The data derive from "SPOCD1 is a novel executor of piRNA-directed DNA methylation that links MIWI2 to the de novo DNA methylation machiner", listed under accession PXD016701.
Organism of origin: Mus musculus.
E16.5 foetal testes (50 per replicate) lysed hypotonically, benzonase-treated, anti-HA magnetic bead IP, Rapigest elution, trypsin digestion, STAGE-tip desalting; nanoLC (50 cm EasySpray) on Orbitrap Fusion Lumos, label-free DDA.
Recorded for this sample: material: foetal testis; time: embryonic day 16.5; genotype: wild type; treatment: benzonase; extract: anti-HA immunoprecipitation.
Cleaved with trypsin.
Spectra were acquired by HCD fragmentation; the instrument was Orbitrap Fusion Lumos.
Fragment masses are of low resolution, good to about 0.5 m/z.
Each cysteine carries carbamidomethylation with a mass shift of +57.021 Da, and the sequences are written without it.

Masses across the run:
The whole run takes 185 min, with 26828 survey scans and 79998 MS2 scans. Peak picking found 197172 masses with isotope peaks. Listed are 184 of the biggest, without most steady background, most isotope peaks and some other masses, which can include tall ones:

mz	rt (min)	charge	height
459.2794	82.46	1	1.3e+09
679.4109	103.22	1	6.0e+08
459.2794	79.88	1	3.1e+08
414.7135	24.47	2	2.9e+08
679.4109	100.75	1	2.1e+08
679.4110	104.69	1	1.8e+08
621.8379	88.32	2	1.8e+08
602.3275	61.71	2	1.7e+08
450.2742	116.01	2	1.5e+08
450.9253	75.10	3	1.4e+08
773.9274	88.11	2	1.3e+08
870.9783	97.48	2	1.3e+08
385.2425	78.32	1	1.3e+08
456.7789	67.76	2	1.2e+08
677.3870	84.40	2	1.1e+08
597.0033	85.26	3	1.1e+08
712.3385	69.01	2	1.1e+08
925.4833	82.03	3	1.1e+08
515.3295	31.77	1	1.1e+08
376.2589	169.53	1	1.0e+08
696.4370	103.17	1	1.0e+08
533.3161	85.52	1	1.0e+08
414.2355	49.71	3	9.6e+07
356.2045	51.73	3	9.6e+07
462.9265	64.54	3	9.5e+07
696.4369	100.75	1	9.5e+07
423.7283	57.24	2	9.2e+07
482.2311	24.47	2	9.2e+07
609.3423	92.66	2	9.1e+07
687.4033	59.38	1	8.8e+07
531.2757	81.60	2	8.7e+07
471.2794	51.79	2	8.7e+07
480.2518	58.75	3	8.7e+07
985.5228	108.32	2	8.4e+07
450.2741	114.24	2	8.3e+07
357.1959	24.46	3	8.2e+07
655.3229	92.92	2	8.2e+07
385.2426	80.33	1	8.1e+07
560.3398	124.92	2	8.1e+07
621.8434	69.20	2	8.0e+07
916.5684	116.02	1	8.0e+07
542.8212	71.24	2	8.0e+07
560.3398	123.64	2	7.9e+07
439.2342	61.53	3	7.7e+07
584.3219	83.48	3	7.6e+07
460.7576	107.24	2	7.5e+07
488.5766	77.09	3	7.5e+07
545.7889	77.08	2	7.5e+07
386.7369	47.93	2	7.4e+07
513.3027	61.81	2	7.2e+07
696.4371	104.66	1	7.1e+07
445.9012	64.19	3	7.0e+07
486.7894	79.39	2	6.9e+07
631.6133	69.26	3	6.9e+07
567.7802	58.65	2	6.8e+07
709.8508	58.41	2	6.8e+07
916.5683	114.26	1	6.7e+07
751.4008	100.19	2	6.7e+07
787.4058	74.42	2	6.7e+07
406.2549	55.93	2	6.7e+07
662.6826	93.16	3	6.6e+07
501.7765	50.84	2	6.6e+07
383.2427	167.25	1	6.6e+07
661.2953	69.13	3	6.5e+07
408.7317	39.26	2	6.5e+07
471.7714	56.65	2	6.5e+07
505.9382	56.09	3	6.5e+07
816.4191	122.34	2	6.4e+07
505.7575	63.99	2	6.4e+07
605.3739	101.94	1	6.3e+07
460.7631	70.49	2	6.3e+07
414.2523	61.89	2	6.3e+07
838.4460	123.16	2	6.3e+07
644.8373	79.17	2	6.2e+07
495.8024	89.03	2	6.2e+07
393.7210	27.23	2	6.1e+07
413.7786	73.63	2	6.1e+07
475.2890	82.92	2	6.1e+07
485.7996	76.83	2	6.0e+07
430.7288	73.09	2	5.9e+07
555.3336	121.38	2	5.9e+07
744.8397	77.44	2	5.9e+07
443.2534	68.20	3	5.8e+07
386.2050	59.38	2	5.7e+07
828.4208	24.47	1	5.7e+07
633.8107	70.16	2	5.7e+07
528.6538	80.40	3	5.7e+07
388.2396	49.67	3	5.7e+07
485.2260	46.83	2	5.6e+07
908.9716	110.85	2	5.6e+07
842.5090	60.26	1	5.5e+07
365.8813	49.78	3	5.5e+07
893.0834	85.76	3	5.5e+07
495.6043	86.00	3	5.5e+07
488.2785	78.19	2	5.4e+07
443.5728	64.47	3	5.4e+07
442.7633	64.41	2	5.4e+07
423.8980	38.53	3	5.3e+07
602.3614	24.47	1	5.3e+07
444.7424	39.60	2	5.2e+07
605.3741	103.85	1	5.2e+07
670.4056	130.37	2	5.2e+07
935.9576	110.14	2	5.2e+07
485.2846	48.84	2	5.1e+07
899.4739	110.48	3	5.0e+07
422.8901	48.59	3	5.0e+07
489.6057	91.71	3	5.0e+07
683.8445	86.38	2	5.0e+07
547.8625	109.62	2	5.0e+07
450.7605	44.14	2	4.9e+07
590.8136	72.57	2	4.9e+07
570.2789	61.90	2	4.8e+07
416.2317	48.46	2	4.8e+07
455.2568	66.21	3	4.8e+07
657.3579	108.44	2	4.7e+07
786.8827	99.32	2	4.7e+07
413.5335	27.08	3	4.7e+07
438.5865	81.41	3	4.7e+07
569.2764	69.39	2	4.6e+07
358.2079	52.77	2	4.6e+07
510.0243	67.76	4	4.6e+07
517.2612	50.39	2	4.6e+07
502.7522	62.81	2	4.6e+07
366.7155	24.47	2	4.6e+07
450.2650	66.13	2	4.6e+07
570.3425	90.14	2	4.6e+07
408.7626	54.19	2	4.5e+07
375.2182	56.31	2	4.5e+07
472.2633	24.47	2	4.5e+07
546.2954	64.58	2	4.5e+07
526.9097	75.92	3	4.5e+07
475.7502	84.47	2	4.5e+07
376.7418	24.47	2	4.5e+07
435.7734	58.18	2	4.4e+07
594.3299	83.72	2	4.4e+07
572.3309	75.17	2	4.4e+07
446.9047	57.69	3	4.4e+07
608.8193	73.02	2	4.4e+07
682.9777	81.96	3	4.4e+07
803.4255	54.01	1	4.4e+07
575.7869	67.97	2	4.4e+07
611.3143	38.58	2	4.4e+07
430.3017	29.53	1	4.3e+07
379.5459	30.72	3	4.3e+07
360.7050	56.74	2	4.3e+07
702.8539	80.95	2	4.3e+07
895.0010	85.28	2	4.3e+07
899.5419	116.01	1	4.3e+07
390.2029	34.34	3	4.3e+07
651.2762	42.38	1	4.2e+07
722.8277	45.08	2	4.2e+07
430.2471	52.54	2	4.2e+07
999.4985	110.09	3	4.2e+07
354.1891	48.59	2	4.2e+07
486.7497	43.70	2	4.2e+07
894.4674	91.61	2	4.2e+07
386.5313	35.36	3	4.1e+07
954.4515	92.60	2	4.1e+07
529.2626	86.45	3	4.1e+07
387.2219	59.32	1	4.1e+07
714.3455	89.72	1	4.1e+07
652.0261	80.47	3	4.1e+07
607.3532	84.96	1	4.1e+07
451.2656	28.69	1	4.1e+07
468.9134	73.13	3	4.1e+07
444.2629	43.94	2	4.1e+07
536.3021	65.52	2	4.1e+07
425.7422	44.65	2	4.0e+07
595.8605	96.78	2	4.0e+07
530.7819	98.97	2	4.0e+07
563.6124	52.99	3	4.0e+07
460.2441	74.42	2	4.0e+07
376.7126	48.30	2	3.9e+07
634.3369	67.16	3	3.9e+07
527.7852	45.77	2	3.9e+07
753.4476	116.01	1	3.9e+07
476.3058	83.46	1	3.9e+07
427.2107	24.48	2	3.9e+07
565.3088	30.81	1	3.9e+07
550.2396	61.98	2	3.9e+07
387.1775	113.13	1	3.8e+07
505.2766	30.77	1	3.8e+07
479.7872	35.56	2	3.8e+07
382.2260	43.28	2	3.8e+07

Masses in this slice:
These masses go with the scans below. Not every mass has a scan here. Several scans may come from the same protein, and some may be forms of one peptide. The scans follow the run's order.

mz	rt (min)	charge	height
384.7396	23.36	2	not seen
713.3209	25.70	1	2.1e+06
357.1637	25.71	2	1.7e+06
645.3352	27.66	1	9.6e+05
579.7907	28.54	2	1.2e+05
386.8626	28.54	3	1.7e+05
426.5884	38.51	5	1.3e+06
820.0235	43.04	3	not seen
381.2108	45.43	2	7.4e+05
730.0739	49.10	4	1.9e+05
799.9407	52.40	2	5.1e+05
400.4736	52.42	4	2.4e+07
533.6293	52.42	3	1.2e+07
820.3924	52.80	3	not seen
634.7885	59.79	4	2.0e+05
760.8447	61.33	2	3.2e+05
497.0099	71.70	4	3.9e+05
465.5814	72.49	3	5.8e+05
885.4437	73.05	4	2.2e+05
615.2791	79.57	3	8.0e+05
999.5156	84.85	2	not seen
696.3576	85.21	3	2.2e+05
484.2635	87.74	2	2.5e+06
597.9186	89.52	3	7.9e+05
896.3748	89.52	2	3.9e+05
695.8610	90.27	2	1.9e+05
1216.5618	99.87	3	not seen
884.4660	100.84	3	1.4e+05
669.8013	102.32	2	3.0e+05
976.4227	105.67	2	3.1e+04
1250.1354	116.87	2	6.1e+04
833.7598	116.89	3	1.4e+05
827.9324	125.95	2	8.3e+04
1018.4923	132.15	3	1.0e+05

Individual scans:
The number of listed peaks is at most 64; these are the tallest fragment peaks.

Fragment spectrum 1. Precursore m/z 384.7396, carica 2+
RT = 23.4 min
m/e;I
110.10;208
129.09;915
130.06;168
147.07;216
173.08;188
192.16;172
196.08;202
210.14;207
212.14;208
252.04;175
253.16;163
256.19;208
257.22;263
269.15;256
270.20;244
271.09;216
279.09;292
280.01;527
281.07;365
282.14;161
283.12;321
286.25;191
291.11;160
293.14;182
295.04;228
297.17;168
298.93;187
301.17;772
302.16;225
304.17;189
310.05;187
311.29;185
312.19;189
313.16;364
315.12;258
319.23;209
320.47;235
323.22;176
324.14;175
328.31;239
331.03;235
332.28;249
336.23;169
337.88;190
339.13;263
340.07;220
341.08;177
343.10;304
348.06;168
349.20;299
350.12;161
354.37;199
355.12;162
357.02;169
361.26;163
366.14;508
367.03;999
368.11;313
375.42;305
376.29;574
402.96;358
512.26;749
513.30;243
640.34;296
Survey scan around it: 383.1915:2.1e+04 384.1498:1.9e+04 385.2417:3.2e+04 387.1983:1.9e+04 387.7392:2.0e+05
Interpretation: KKPNPGK - fairly high
Peaks accounted for: 129.09 y1-H2O, 147.07 y1, 257.22 b2, 283.12 y3-H2O or b5²⁺, 301.17 y3, 336.23 b3-H2O, 354.37 b3, 375.42 precursor-H2O²⁺, 512.26 y5, 513.30 y5 iso1, 640.34 y6

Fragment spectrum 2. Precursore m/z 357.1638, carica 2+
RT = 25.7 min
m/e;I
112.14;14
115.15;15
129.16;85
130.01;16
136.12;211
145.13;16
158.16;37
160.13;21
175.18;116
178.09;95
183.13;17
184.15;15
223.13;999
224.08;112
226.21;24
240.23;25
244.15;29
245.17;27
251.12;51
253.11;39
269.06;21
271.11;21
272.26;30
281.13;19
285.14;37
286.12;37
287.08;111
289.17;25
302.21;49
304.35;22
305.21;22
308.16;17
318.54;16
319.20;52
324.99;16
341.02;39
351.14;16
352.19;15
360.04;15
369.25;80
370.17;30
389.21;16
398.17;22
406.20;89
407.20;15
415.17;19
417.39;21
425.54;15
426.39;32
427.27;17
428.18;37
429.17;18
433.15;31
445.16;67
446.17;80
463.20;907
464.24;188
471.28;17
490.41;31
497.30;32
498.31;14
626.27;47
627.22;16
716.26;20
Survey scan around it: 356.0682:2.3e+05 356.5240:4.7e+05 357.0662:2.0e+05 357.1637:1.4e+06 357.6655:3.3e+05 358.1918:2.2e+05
Interpretation: SYGSGSR - fairly high
Peaks accounted for: 136.12 immonium Y, 158.16 y1-NH3, 175.18 y1, 223.13 a2, 244.15 y2-H2O, 251.12 b2, 302.21 y3-NH3, 319.20 y3, 406.20 y4, 407.20 y4 iso1, 445.16 y5-H2O, 446.17 y5-NH3, 463.20 y5, 464.24 y5 iso1, 626.27 y6, 627.22 y6 iso1

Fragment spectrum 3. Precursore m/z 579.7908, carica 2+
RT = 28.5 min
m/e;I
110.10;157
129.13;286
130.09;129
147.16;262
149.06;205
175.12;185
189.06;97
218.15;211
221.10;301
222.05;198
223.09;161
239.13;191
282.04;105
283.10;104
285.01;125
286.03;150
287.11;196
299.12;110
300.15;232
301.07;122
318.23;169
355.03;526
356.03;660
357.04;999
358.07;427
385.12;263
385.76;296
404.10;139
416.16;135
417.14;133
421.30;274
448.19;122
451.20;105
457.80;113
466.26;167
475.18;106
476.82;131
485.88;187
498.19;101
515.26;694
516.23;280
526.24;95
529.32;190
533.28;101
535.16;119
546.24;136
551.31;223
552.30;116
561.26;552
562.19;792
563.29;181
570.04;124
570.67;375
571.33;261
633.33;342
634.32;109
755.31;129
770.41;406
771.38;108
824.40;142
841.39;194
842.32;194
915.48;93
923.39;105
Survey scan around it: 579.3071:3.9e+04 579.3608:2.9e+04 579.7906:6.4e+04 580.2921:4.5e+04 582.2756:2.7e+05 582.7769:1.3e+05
Interpretation: TSEAHSAASVAK - high
Peaks accounted for: 110.10 immonium H, 129.13 y1-H2O, 147.16 y1, 189.06 b2, 218.15 y2, 300.15 b3-H2O or y3-NH3, 318.23 b3, 385.76 y8²⁺, 404.10 y4, 421.30 y9²⁺, 475.18 y5, 485.88 y10²⁺, 498.19 a5, 526.24 b5, 529.32 y6-NH3 or y11²⁺, 546.24 y6, 570.67 precursor-H2O²⁺, 633.33 y7, 634.32 y7 iso1, 755.31 b8, 770.41 y8, 771.38 y8 iso1, 824.40 b9-H2O or y9-NH3, 841.39 y9, 923.39 b10-H2O

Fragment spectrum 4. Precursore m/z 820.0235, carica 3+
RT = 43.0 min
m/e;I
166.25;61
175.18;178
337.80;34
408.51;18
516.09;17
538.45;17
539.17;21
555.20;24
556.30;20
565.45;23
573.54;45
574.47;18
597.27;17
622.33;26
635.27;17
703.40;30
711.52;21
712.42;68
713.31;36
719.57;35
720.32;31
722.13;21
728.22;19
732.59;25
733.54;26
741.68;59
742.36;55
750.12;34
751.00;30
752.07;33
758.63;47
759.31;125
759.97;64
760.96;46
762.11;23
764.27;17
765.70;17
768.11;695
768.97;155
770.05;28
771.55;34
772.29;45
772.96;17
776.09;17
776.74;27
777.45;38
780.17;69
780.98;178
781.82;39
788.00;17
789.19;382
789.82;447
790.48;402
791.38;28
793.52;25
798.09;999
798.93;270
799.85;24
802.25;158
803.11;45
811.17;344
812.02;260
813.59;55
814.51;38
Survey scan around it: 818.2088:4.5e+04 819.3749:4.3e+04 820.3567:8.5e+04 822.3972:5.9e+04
Interpretation: SRENSVCSDTSESSAADVEDRR as its M+1 isotope - low
Peaks accounted for: 175.18 y1, 789.19 y6, 790.48 b15-H2O²⁺

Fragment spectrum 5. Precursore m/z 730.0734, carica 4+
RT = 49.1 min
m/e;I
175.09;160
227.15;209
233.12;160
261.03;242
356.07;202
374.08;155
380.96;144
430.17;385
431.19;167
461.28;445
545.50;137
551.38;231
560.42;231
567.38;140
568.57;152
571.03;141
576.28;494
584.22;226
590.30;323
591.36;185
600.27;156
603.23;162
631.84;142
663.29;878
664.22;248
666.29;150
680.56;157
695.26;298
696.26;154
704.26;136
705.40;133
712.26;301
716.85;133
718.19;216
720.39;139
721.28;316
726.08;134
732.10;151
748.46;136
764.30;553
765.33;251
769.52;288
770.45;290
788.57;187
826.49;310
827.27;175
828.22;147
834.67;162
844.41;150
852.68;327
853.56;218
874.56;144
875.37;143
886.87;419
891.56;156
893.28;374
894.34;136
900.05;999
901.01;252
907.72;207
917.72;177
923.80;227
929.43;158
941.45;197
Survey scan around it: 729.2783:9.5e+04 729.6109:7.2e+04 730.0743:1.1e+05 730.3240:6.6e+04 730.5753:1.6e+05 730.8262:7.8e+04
Interpretation: MEEDLRESNPPKNEEPEETSDSAQR - high
Peaks accounted for: 175.09 y1, 233.12 a2, 261.03 b2, 461.28 y4, 560.42 y10²⁺, 576.28 y5, 663.29 y6, 664.22 y6 iso1, 764.30 y7, 765.33 y7 iso1, 826.49 b14-H2O²⁺, 893.28 y8, 894.34 y8 iso1, 900.05 b15²⁺, 907.72 y16²⁺

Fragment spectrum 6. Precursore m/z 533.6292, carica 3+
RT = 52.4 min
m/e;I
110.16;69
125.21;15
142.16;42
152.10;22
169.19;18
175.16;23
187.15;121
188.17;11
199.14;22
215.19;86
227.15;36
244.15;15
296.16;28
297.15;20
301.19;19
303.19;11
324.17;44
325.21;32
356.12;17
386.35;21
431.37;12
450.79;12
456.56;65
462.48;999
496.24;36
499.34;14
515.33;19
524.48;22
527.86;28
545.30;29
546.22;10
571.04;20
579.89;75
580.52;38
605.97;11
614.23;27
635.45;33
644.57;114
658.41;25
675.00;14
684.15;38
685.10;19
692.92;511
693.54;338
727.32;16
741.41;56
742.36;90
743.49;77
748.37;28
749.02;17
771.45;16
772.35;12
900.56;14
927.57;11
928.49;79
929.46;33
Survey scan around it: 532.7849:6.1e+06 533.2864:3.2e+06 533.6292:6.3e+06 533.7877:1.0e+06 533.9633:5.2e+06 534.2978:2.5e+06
Interpretation: LTPEEEEILNKKR - high
Peaks accounted for: 152.10 y2²⁺, 175.16 y1, 187.15 a2, 215.19 b2, 386.35 y6²⁺, 462.48 y11³⁺ or b8-H2O²⁺, 545.30 y4, 546.22 y4 iso1, 579.89 y9²⁺, 644.57 y10²⁺, 658.41 y5, 692.92 y11²⁺

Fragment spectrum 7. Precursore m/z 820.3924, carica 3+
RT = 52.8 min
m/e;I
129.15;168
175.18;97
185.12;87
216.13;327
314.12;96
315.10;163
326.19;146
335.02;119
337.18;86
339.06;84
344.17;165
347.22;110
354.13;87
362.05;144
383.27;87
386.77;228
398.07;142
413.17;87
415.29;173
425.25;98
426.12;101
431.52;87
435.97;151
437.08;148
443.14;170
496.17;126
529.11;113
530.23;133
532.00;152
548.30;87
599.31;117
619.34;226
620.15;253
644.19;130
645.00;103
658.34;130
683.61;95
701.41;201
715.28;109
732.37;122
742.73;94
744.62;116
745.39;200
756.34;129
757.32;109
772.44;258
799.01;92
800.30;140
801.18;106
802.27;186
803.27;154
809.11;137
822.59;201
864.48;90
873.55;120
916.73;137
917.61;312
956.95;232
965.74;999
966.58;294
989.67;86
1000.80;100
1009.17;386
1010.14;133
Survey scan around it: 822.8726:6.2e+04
Interpretation: GASQVSPSEQSPEADEKLSGQATR - high
Peaks accounted for: 129.15 b2, 175.18 y1, 216.13 b3, 326.19 b4-H2O, 344.17 b4, 347.22 y3, 415.29 a5, 425.25 b5-H2O, 530.23 b6, 599.31 a7, 619.34 y6, 701.41 y13²⁺, 732.37 y7, 809.11 y15²⁺, 864.48 b17²⁺ or y16-H2O²⁺, 873.55 y16²⁺, 965.74 y18²⁺, 989.67 y9, 1009.17 y19²⁺

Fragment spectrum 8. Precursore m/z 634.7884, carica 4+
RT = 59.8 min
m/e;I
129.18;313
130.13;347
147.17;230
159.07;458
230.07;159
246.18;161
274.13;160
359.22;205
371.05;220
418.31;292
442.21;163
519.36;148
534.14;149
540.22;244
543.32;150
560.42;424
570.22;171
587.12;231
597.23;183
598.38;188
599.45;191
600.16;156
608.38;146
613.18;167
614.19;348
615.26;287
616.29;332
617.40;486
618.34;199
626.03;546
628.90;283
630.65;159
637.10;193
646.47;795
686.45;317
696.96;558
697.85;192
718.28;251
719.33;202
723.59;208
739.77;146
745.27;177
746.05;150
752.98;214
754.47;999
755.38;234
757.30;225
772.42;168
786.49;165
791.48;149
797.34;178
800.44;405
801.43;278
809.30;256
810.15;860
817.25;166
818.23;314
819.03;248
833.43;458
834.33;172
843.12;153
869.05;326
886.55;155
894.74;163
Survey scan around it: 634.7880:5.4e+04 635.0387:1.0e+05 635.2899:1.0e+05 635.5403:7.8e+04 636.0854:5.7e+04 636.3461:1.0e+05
Interpretation: KTEPSAWTQDTGDTNAN[Deamidated]GKDWGR - fairly high
Peaks accounted for: 159.07 immonium W, 230.07 b2, 359.22 b3, 418.31 y3, 543.32 b5, 560.42 y10²⁺, 597.23 b6-NH3, 630.65 precursor-H2O⁴⁺, 646.47 y12²⁺, 696.96 y13²⁺, 718.28 y6, 754.47 y14²⁺, 800.44 b7, 817.25 b15²⁺, 818.23 y15²⁺, 833.43 y7, 834.33 y7 iso1, 869.05 y16²⁺

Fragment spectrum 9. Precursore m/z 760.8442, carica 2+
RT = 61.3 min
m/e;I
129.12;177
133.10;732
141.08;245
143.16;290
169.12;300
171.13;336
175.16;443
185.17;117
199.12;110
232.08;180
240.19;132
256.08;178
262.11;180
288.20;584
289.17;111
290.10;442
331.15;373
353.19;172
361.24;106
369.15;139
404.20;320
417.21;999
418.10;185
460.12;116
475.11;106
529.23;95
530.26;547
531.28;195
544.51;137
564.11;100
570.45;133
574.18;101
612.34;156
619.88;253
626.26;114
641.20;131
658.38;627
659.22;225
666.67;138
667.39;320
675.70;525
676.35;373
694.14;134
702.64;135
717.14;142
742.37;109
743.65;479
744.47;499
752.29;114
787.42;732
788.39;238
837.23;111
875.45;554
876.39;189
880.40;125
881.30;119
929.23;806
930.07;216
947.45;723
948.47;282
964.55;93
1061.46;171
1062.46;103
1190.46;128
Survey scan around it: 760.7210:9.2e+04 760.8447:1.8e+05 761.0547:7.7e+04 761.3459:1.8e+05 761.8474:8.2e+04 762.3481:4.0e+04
Interpretation: VACENCEQIELR - high
Peaks accounted for: 143.16 a2, 171.13 b2, 175.16 y1, 288.20 y2, 331.15 b3, 417.21 y3, 418.10 y3 iso1, 460.12 b4, 530.26 y4, 574.18 b5, 658.38 y5, 659.22 y5 iso1, 675.70 y10²⁺, 717.14 b6-NH3, 787.42 y6, 788.39 y6 iso1, 947.45 y7, 948.47 y7 iso1, 1061.46 y8, 1062.46 y8 iso1, 1190.46 y9

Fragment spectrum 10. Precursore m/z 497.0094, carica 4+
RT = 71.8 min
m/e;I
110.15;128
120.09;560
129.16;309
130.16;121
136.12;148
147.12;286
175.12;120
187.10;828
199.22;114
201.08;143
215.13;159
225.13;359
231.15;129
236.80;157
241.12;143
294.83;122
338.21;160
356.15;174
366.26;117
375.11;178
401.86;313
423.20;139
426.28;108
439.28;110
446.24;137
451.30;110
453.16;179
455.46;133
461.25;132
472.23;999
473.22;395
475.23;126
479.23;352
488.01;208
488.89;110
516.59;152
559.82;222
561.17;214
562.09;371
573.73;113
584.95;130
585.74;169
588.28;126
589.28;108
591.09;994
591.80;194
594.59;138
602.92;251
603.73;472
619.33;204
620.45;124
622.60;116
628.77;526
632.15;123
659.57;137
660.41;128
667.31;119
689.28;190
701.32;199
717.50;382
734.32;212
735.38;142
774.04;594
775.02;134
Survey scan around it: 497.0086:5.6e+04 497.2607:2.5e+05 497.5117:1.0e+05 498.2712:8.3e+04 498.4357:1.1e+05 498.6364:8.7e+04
Interpretation: TLSHLDISSNDLKDEGLK - high
Peaks accounted for: 110.15 immonium H, 129.16 y1-H2O, 147.12 y1, 187.10 a2, 215.13 b2, 401.86 y7²⁺, 439.28 b4, 446.24 y4, 516.59 y9²⁺ or y14³⁺, 559.82 y10²⁺, 561.17 y5, 562.09 y15³⁺, 591.09 y16³⁺, 603.73 y11²⁺, 628.77 y17³⁺, 667.31 b6, 689.28 y6, 717.50 y13²⁺, 774.04 y14²⁺

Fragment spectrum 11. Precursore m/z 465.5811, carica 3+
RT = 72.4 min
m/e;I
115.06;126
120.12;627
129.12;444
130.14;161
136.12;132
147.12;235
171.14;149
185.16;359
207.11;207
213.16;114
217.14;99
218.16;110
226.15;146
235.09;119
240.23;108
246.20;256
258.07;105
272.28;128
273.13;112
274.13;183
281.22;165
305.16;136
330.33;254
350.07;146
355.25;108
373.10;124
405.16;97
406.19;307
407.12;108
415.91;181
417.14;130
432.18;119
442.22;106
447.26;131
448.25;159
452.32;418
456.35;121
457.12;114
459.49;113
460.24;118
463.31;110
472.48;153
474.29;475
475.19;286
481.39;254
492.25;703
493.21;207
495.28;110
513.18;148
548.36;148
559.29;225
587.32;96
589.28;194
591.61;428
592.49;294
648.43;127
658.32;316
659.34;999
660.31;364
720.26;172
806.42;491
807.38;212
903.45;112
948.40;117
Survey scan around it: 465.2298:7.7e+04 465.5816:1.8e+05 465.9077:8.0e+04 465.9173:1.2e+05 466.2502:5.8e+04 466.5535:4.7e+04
Interpretation: QISFKAEVNSSGK - very low or NGFKMEVPFAVR - very low
The fragments do not clearly separate these candidates.
Fragments explained for the leading candidate: 120.12 immonium F, 129.12 y1-H2O, 147.12 y1, 274.13 y3-NH3, 452.32 b8²⁺, 460.24 y9²⁺, 492.25 y5, 493.21 y5 iso1, 587.32 b5-NH3 or b11-H2O²⁺, 720.26 y7, 903.45 b8

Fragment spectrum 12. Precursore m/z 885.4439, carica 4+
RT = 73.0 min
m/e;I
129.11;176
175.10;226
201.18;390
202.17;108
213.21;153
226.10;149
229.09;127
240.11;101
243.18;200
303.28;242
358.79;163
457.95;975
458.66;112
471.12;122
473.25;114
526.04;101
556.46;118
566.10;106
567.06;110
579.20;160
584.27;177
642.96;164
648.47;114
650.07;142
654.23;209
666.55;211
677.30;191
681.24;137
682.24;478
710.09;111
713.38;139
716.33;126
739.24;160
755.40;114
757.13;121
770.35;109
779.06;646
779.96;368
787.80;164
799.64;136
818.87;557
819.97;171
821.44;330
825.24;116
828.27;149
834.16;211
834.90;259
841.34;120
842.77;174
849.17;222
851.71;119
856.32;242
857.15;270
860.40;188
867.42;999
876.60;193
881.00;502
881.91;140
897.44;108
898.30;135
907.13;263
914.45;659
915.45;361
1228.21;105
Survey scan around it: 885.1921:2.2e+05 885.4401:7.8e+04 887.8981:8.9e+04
Interpretation: no peptide assigned

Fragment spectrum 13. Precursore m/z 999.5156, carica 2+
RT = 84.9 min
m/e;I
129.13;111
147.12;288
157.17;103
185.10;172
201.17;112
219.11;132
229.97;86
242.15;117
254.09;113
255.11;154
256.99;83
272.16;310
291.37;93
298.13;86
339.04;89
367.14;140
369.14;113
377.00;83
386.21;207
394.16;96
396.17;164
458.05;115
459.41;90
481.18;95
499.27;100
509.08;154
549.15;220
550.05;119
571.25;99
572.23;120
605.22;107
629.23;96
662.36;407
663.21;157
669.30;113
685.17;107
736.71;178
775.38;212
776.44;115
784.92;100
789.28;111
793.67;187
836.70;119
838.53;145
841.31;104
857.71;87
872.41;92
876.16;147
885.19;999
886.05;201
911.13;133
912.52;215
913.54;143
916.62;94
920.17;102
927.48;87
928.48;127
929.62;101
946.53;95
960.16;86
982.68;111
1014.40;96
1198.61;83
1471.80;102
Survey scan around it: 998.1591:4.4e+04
Interpretation: AASPSICIANTHLLYNPR - high
Peaks accounted for: 157.17 y1-H2O, 229.97 b3, 254.09 y2-H2O, 255.11 y2-NH3, 272.16 y2, 369.14 y3-NH3, 386.21 y3, 396.17 b5-H2O, 499.27 a6, 549.15 y4, 662.36 y5, 663.21 y5 iso1, 669.30 b7-H2O, 775.38 y6, 776.44 y6 iso1, 836.70 y14²⁺, 885.19 y15²⁺, 912.52 y7, 913.54 y7 iso1, 928.48 y16²⁺, 1198.61 y10, 1471.80 y12

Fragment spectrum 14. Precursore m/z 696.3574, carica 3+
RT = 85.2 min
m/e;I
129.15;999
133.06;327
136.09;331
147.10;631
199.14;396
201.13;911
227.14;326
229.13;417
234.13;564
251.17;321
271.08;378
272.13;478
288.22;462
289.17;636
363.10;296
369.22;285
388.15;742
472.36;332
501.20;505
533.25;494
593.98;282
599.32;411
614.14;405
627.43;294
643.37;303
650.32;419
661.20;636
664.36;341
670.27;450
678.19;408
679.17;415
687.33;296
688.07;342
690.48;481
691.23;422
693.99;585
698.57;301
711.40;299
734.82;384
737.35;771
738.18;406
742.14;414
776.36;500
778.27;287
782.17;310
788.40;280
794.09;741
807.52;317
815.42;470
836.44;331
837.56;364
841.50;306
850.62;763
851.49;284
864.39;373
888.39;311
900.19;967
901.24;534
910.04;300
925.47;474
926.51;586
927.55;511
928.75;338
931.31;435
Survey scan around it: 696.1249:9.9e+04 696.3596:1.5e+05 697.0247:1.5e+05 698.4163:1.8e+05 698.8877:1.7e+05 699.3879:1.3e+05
Interpretation: CKVLISSLQDCLHGIESK - high
Peaks accounted for: 133.06 a1, 147.10 y1, 234.13 y2, 251.17 b4²⁺, 289.17 b2, 363.10 y3, 388.15 b3, 501.20 b4, 533.25 y5, 593.98 y10²⁺, 650.32 y11²⁺, 670.27 y6, 690.48 precursor-H2O³⁺, 693.99 y12²⁺, 737.35 y13²⁺, 778.27 b13²⁺, 788.40 b7, 794.09 y14²⁺, 850.62 y15²⁺, 900.19 y16²⁺

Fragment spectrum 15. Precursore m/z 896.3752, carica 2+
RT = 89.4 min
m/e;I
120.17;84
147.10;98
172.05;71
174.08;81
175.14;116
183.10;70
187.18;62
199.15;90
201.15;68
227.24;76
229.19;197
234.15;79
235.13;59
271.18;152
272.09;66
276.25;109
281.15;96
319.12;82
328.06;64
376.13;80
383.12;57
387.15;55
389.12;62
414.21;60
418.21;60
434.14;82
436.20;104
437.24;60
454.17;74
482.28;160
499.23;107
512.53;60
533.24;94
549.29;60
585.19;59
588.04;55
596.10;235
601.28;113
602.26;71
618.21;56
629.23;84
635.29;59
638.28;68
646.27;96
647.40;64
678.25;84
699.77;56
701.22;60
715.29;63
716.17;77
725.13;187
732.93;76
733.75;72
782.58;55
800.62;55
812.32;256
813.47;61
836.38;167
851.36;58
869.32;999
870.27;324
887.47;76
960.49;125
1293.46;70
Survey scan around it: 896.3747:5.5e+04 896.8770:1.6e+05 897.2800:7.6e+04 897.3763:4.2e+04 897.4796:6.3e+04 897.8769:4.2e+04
Interpretation: LDVGNFSW[Trp->Kynurenin]GSECCTR - fairly high
Peaks accounted for: 120.17 immonium F, 175.14 y1, 201.15 a2, 229.19 b2, 276.25 y2, 328.06 b3, 418.21 y3-H2O, 436.20 y3, 482.28 b5-NH3, 499.23 b5, 596.10 y4, 629.23 b6-NH3, 638.28 y10-H2O²⁺, 646.27 b6, 715.29 b7-H2O, 725.13 y5, 732.93 y12²⁺, 812.32 y6, 813.47 y6 iso1, 851.36 y7-H2O, 869.32 y7, 870.27 y7 iso1, 887.47 precursor-H2O²⁺, 1293.46 y10

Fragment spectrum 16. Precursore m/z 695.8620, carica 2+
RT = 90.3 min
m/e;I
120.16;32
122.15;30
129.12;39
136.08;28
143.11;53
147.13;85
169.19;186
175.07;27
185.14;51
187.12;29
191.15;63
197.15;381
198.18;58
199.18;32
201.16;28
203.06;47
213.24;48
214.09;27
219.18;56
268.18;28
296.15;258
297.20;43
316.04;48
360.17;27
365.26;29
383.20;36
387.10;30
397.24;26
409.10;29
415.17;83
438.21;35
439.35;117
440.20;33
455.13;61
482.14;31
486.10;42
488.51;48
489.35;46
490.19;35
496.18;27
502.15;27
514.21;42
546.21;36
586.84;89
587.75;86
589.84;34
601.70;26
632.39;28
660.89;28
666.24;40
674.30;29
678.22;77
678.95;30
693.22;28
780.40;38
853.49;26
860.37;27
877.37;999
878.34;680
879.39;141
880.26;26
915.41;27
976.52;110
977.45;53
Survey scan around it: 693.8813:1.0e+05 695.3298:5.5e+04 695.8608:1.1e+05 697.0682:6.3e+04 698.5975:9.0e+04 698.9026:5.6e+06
Interpretation: SMPVVPSFVASNR - high
Peaks accounted for: 120.16 immonium F, 175.07 y1, 191.15 a2, 201.16 b2-H2O, 219.18 b2, 316.04 b3, 387.10 a4, 397.24 b4-H2O, 415.17 b4, 439.35 y8²⁺, 496.18 b5-H2O, 514.21 b5, 546.21 y5, 586.84 y11²⁺, 693.22 y6, 780.40 y7, 860.37 y8-NH3, 877.37 y8, 878.34 y8 iso1, 976.52 y9, 977.45 y9 iso1

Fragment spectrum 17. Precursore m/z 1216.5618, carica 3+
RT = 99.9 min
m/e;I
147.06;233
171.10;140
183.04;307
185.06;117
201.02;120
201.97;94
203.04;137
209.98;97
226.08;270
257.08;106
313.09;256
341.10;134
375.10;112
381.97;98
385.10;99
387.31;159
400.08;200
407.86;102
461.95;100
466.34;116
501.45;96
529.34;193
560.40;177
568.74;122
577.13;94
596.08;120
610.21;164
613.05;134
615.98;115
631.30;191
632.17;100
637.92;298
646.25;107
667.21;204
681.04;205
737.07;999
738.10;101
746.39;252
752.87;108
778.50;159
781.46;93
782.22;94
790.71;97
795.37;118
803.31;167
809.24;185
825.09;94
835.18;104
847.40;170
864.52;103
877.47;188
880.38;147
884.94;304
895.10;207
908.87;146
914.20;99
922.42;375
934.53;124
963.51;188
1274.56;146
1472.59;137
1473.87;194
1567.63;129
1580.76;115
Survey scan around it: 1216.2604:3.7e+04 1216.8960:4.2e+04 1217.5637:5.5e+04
Interpretation: [Gln->pyro-Glu]-QNSCHAQLDTVGGAGTPQSSPVPTCGPLTDEDVIR - fairly high
Peaks accounted for: 226.08 b2, 313.09 b3, 341.10 b6²⁺, 387.31 y3, 461.95 b8²⁺, 529.34 y9²⁺, 610.21 b5, 631.30 y5, 632.17 y5 iso1, 637.92 y11²⁺, 737.07 y13²⁺, 746.39 y6, 809.24 b7, 835.18 y15²⁺, 847.40 y7, 922.42 b8, 1274.56 y11, 1472.59 y13, 1580.76 b16

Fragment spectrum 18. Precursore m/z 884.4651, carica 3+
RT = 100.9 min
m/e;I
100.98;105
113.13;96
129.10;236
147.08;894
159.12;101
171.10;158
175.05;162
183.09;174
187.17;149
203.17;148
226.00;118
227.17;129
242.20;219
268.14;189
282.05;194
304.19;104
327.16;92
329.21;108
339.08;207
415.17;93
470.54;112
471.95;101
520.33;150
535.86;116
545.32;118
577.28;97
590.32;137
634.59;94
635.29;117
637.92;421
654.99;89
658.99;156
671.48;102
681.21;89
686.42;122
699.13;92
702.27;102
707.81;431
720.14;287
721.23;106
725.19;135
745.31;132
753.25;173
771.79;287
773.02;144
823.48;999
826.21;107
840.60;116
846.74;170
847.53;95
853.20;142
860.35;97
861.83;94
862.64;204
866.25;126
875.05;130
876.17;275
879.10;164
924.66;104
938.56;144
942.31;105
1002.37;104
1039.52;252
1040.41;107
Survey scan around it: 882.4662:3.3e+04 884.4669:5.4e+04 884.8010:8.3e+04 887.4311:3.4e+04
Interpretation: [Acetyl]-AAPLGPVKFWKPGTEGPGVSISEER - fairly high
Peaks accounted for: 159.12 immonium W, 175.05 y1, 282.05 b3, 304.19 y2, 520.33 y4, 707.81 y14²⁺, 720.14 y6, 721.23 y6 iso1, 753.25 y21³⁺, 771.79 y15²⁺, 823.48 y23³⁺, 876.17 y8, 938.56 y17²⁺, 1002.37 y18²⁺

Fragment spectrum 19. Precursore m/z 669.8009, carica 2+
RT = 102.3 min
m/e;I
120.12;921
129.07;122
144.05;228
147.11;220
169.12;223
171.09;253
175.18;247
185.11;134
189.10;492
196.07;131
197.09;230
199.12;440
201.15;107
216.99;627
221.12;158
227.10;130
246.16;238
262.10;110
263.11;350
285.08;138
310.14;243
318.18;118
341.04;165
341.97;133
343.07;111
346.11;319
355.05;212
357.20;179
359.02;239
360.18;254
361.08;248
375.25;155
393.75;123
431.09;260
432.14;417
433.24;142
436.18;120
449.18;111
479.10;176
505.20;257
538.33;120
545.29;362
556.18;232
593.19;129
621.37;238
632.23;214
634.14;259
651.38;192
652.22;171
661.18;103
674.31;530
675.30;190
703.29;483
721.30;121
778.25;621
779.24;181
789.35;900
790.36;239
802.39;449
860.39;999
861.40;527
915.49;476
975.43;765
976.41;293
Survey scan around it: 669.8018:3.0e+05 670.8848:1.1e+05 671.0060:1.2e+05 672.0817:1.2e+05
Interpretation: DTFDADELWAR - high
Peaks accounted for: 120.12 immonium F, 175.18 y1, 189.10 a2, 199.12 b2-H2O, 216.99 b2, 246.16 y2, 346.11 b3-H2O, 432.14 y3, 433.24 y3 iso1, 479.10 b4, 545.29 y4, 674.31 y5, 675.30 y5 iso1, 789.35 y6, 790.36 y6 iso1, 860.39 y7, 861.40 y7 iso1, 975.43 y8, 976.41 y8 iso1

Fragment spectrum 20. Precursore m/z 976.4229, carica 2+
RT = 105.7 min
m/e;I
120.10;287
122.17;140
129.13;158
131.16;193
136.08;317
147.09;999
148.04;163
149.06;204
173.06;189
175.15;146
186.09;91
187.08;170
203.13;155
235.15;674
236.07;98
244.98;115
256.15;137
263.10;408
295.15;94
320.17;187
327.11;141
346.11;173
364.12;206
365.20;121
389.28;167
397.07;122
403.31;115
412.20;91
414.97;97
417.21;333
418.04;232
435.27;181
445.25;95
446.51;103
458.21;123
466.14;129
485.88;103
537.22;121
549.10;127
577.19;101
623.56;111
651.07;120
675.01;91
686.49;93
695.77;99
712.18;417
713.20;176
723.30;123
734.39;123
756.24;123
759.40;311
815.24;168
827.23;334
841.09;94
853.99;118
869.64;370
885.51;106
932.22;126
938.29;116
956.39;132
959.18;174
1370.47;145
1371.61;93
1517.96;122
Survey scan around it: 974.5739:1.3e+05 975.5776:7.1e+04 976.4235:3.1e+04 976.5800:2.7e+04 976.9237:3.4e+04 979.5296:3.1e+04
Interpretation: YVTAFN[Deamidated]GELEDYMNER - fairly high
Peaks accounted for: 120.10 immonium F, 175.15 y1, 235.15 a2, 244.98 b2-H2O, 263.10 b2, 346.11 b3-H2O, 364.12 b3, 417.21 b4-H2O, 435.27 b4, 549.10 y4, 712.18 y5, 713.20 y5 iso1, 759.40 y12²⁺, 827.23 y6, 938.29 y7-H2O, 956.39 y7, 1370.47 y11, 1371.61 y11 iso1

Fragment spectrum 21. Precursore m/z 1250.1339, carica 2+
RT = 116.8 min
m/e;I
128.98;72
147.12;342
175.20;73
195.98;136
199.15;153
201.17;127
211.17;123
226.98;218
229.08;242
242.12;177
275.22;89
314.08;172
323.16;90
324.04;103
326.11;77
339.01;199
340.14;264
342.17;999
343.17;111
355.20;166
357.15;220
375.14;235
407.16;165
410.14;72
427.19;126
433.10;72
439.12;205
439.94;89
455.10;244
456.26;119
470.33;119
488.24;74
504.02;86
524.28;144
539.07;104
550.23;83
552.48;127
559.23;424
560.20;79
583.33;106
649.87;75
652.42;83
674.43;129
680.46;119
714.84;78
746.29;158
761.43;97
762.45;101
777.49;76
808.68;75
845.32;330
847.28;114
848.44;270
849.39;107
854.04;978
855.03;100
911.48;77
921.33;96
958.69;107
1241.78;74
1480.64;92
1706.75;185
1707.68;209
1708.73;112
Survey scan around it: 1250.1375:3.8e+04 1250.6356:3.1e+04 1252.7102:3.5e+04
Interpretation: LDIIQPLPETCEEISSDALTVR - high
Peaks accounted for: 175.20 y1, 201.17 a2, 211.17 b2-H2O, 229.08 b2, 314.08 a3, 324.04 b3-H2O, 342.17 b3, 357.15 y3-H2O, 375.14 y3, 427.19 a4, 470.33 y4-H2O, 488.24 y4, 559.23 y5, 560.20 y5 iso1, 583.33 b5, 652.42 a6, 674.43 y6, 680.46 b6, 761.43 y7, 845.32 y15-H2O²⁺, 848.44 y8, 849.39 y8 iso1, 854.04 y15²⁺, 1480.64 y13, 1706.75 y15, 1707.68 y15 iso1

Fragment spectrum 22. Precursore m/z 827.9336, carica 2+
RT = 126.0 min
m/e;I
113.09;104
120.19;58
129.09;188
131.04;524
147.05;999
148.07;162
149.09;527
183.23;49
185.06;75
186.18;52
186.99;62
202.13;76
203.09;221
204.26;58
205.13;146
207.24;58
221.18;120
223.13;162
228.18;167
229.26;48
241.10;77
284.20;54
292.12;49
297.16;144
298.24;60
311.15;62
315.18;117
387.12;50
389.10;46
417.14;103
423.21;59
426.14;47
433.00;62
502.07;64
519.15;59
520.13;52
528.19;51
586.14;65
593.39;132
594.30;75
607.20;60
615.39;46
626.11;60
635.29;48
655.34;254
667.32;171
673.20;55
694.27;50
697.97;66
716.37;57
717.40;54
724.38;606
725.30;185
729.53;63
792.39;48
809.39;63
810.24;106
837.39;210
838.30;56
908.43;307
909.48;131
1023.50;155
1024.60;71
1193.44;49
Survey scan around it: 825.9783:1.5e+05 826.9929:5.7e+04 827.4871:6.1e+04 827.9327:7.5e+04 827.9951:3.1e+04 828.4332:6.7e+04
Interpretation: LNSFGLDAIGPFFTR - high
Peaks accounted for: 120.19 immonium F, 228.18 b2, 297.16 b3-H2O, 315.18 b3, 423.21 y3, 519.15 b5, 615.39 b6-NH3, 667.32 y5, 724.38 y6, 725.30 y6 iso1, 837.39 y7, 838.30 y7 iso1, 908.43 y8, 909.48 y8 iso1, 1023.50 y9, 1024.60 y9 iso1

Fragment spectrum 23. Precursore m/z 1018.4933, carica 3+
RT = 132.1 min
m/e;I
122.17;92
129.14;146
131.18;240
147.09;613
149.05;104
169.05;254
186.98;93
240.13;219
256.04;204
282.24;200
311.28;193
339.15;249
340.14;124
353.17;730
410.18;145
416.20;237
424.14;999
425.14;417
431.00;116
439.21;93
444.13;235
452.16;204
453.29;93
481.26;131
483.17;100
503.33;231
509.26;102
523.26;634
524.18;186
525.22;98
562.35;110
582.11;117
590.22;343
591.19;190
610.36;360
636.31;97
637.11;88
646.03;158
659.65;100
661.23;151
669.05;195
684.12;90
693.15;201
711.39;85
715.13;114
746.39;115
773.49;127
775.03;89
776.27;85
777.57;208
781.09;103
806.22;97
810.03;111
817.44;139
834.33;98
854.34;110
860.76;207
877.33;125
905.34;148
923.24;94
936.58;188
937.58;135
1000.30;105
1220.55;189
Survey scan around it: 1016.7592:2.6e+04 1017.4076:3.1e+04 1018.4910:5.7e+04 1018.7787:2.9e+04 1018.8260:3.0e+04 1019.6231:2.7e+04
Interpretation: unidentified

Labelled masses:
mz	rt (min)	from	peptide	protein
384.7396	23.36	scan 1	KKPNPGK	Ttc3
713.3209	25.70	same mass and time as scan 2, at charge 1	SYGSGSR	Cpsf6
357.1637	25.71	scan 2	SYGSGSR	Cpsf6
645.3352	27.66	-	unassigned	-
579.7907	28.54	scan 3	TSEAHSAASVAK	Ttc3
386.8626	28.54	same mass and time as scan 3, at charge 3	TSEAHSAASVAK	Ttc3
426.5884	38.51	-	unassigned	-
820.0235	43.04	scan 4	SRENSVCSDTSESSAADVEDRR as its M+1 isotope (uncertain)	Uri1, if the peptide is right
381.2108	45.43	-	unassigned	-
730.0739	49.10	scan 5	MEEDLRESNPPKNEEPEETSDSAQR	Ttc3
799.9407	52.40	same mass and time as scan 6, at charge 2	LTPEEEEILNKKR	Rps8
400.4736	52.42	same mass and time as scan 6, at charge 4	LTPEEEEILNKKR	Rps8
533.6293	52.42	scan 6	LTPEEEEILNKKR	Rps8
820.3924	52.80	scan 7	GASQVSPSEQSPEADEKLSGQATR	Ttc3
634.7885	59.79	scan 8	KTEPSAWTQDTGDTNAN[Deamidated]GKDWGR	Mtdh
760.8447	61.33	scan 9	VACENCEQIELR	Ttc3
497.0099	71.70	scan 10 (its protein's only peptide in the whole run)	TLSHLDISSNDLKDEGLK	Nlrp4f (rests on one peptide)
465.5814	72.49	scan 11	QISFKAEVNSSGK (only a guess)	-
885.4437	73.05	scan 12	unassigned	-
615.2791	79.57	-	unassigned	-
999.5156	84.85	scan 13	AASPSICIANTHLLYNPR	Angel2
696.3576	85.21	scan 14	CKVLISSLQDCLHGIESK	Cpsf6
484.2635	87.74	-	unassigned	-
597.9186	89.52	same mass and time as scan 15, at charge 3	LDVGNFSW[Trp->Kynurenin]GSECCTR	Rps8
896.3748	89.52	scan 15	LDVGNFSW[Trp->Kynurenin]GSECCTR	Rps8
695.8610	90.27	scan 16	SMPVVPSFVASNR	Ttc3
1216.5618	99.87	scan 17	[Gln->pyro-Glu]-QNSCHAQLDTVGGAGTPQSSPVPTCGPLTDEDVIR	Dus3l
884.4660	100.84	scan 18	[Acetyl]-AAPLGPVKFWKPGTEGPGVSISEER	Dhx35
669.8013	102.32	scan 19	DTFDADELWAR	Uri1 (or a close relative)
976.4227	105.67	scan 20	YVTAFN[Deamidated]GELEDYMNER	Xrcc1
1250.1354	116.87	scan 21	LDIIQPLPETCEEISSDALTVR	Vps41
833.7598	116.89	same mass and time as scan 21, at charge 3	LDIIQPLPETCEEISSDALTVR	Vps41
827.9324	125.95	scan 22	LNSFGLDAIGPFFTR	Ttc3
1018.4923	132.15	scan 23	unassigned	-

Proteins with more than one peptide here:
- Scans 1, 3, 5, 7, 9, 16 and 22: 7 peptides of E3 ubiquitin-protein ligase TTC3 (Ttc3, O88196). These scans cover residues 788-812, 910-924, 1348-1360, 1492-1503, 1789-1812, 1878-1884 and 1888-1899 of its 1979 residues.
- Scans 2 and 14: 2 peptides of Cleavage and polyadenylation specificity factor subunit 6 (Cpsf6, Q6NVF9). These scans cover residues 466-490 of its 551 residues.
- Scans 6 and 15: 2 peptides of Small ribosomal subunit protein eS8 (Rps8, P62242). These scans cover residues 60-74 and 129-141 of its 208 residues.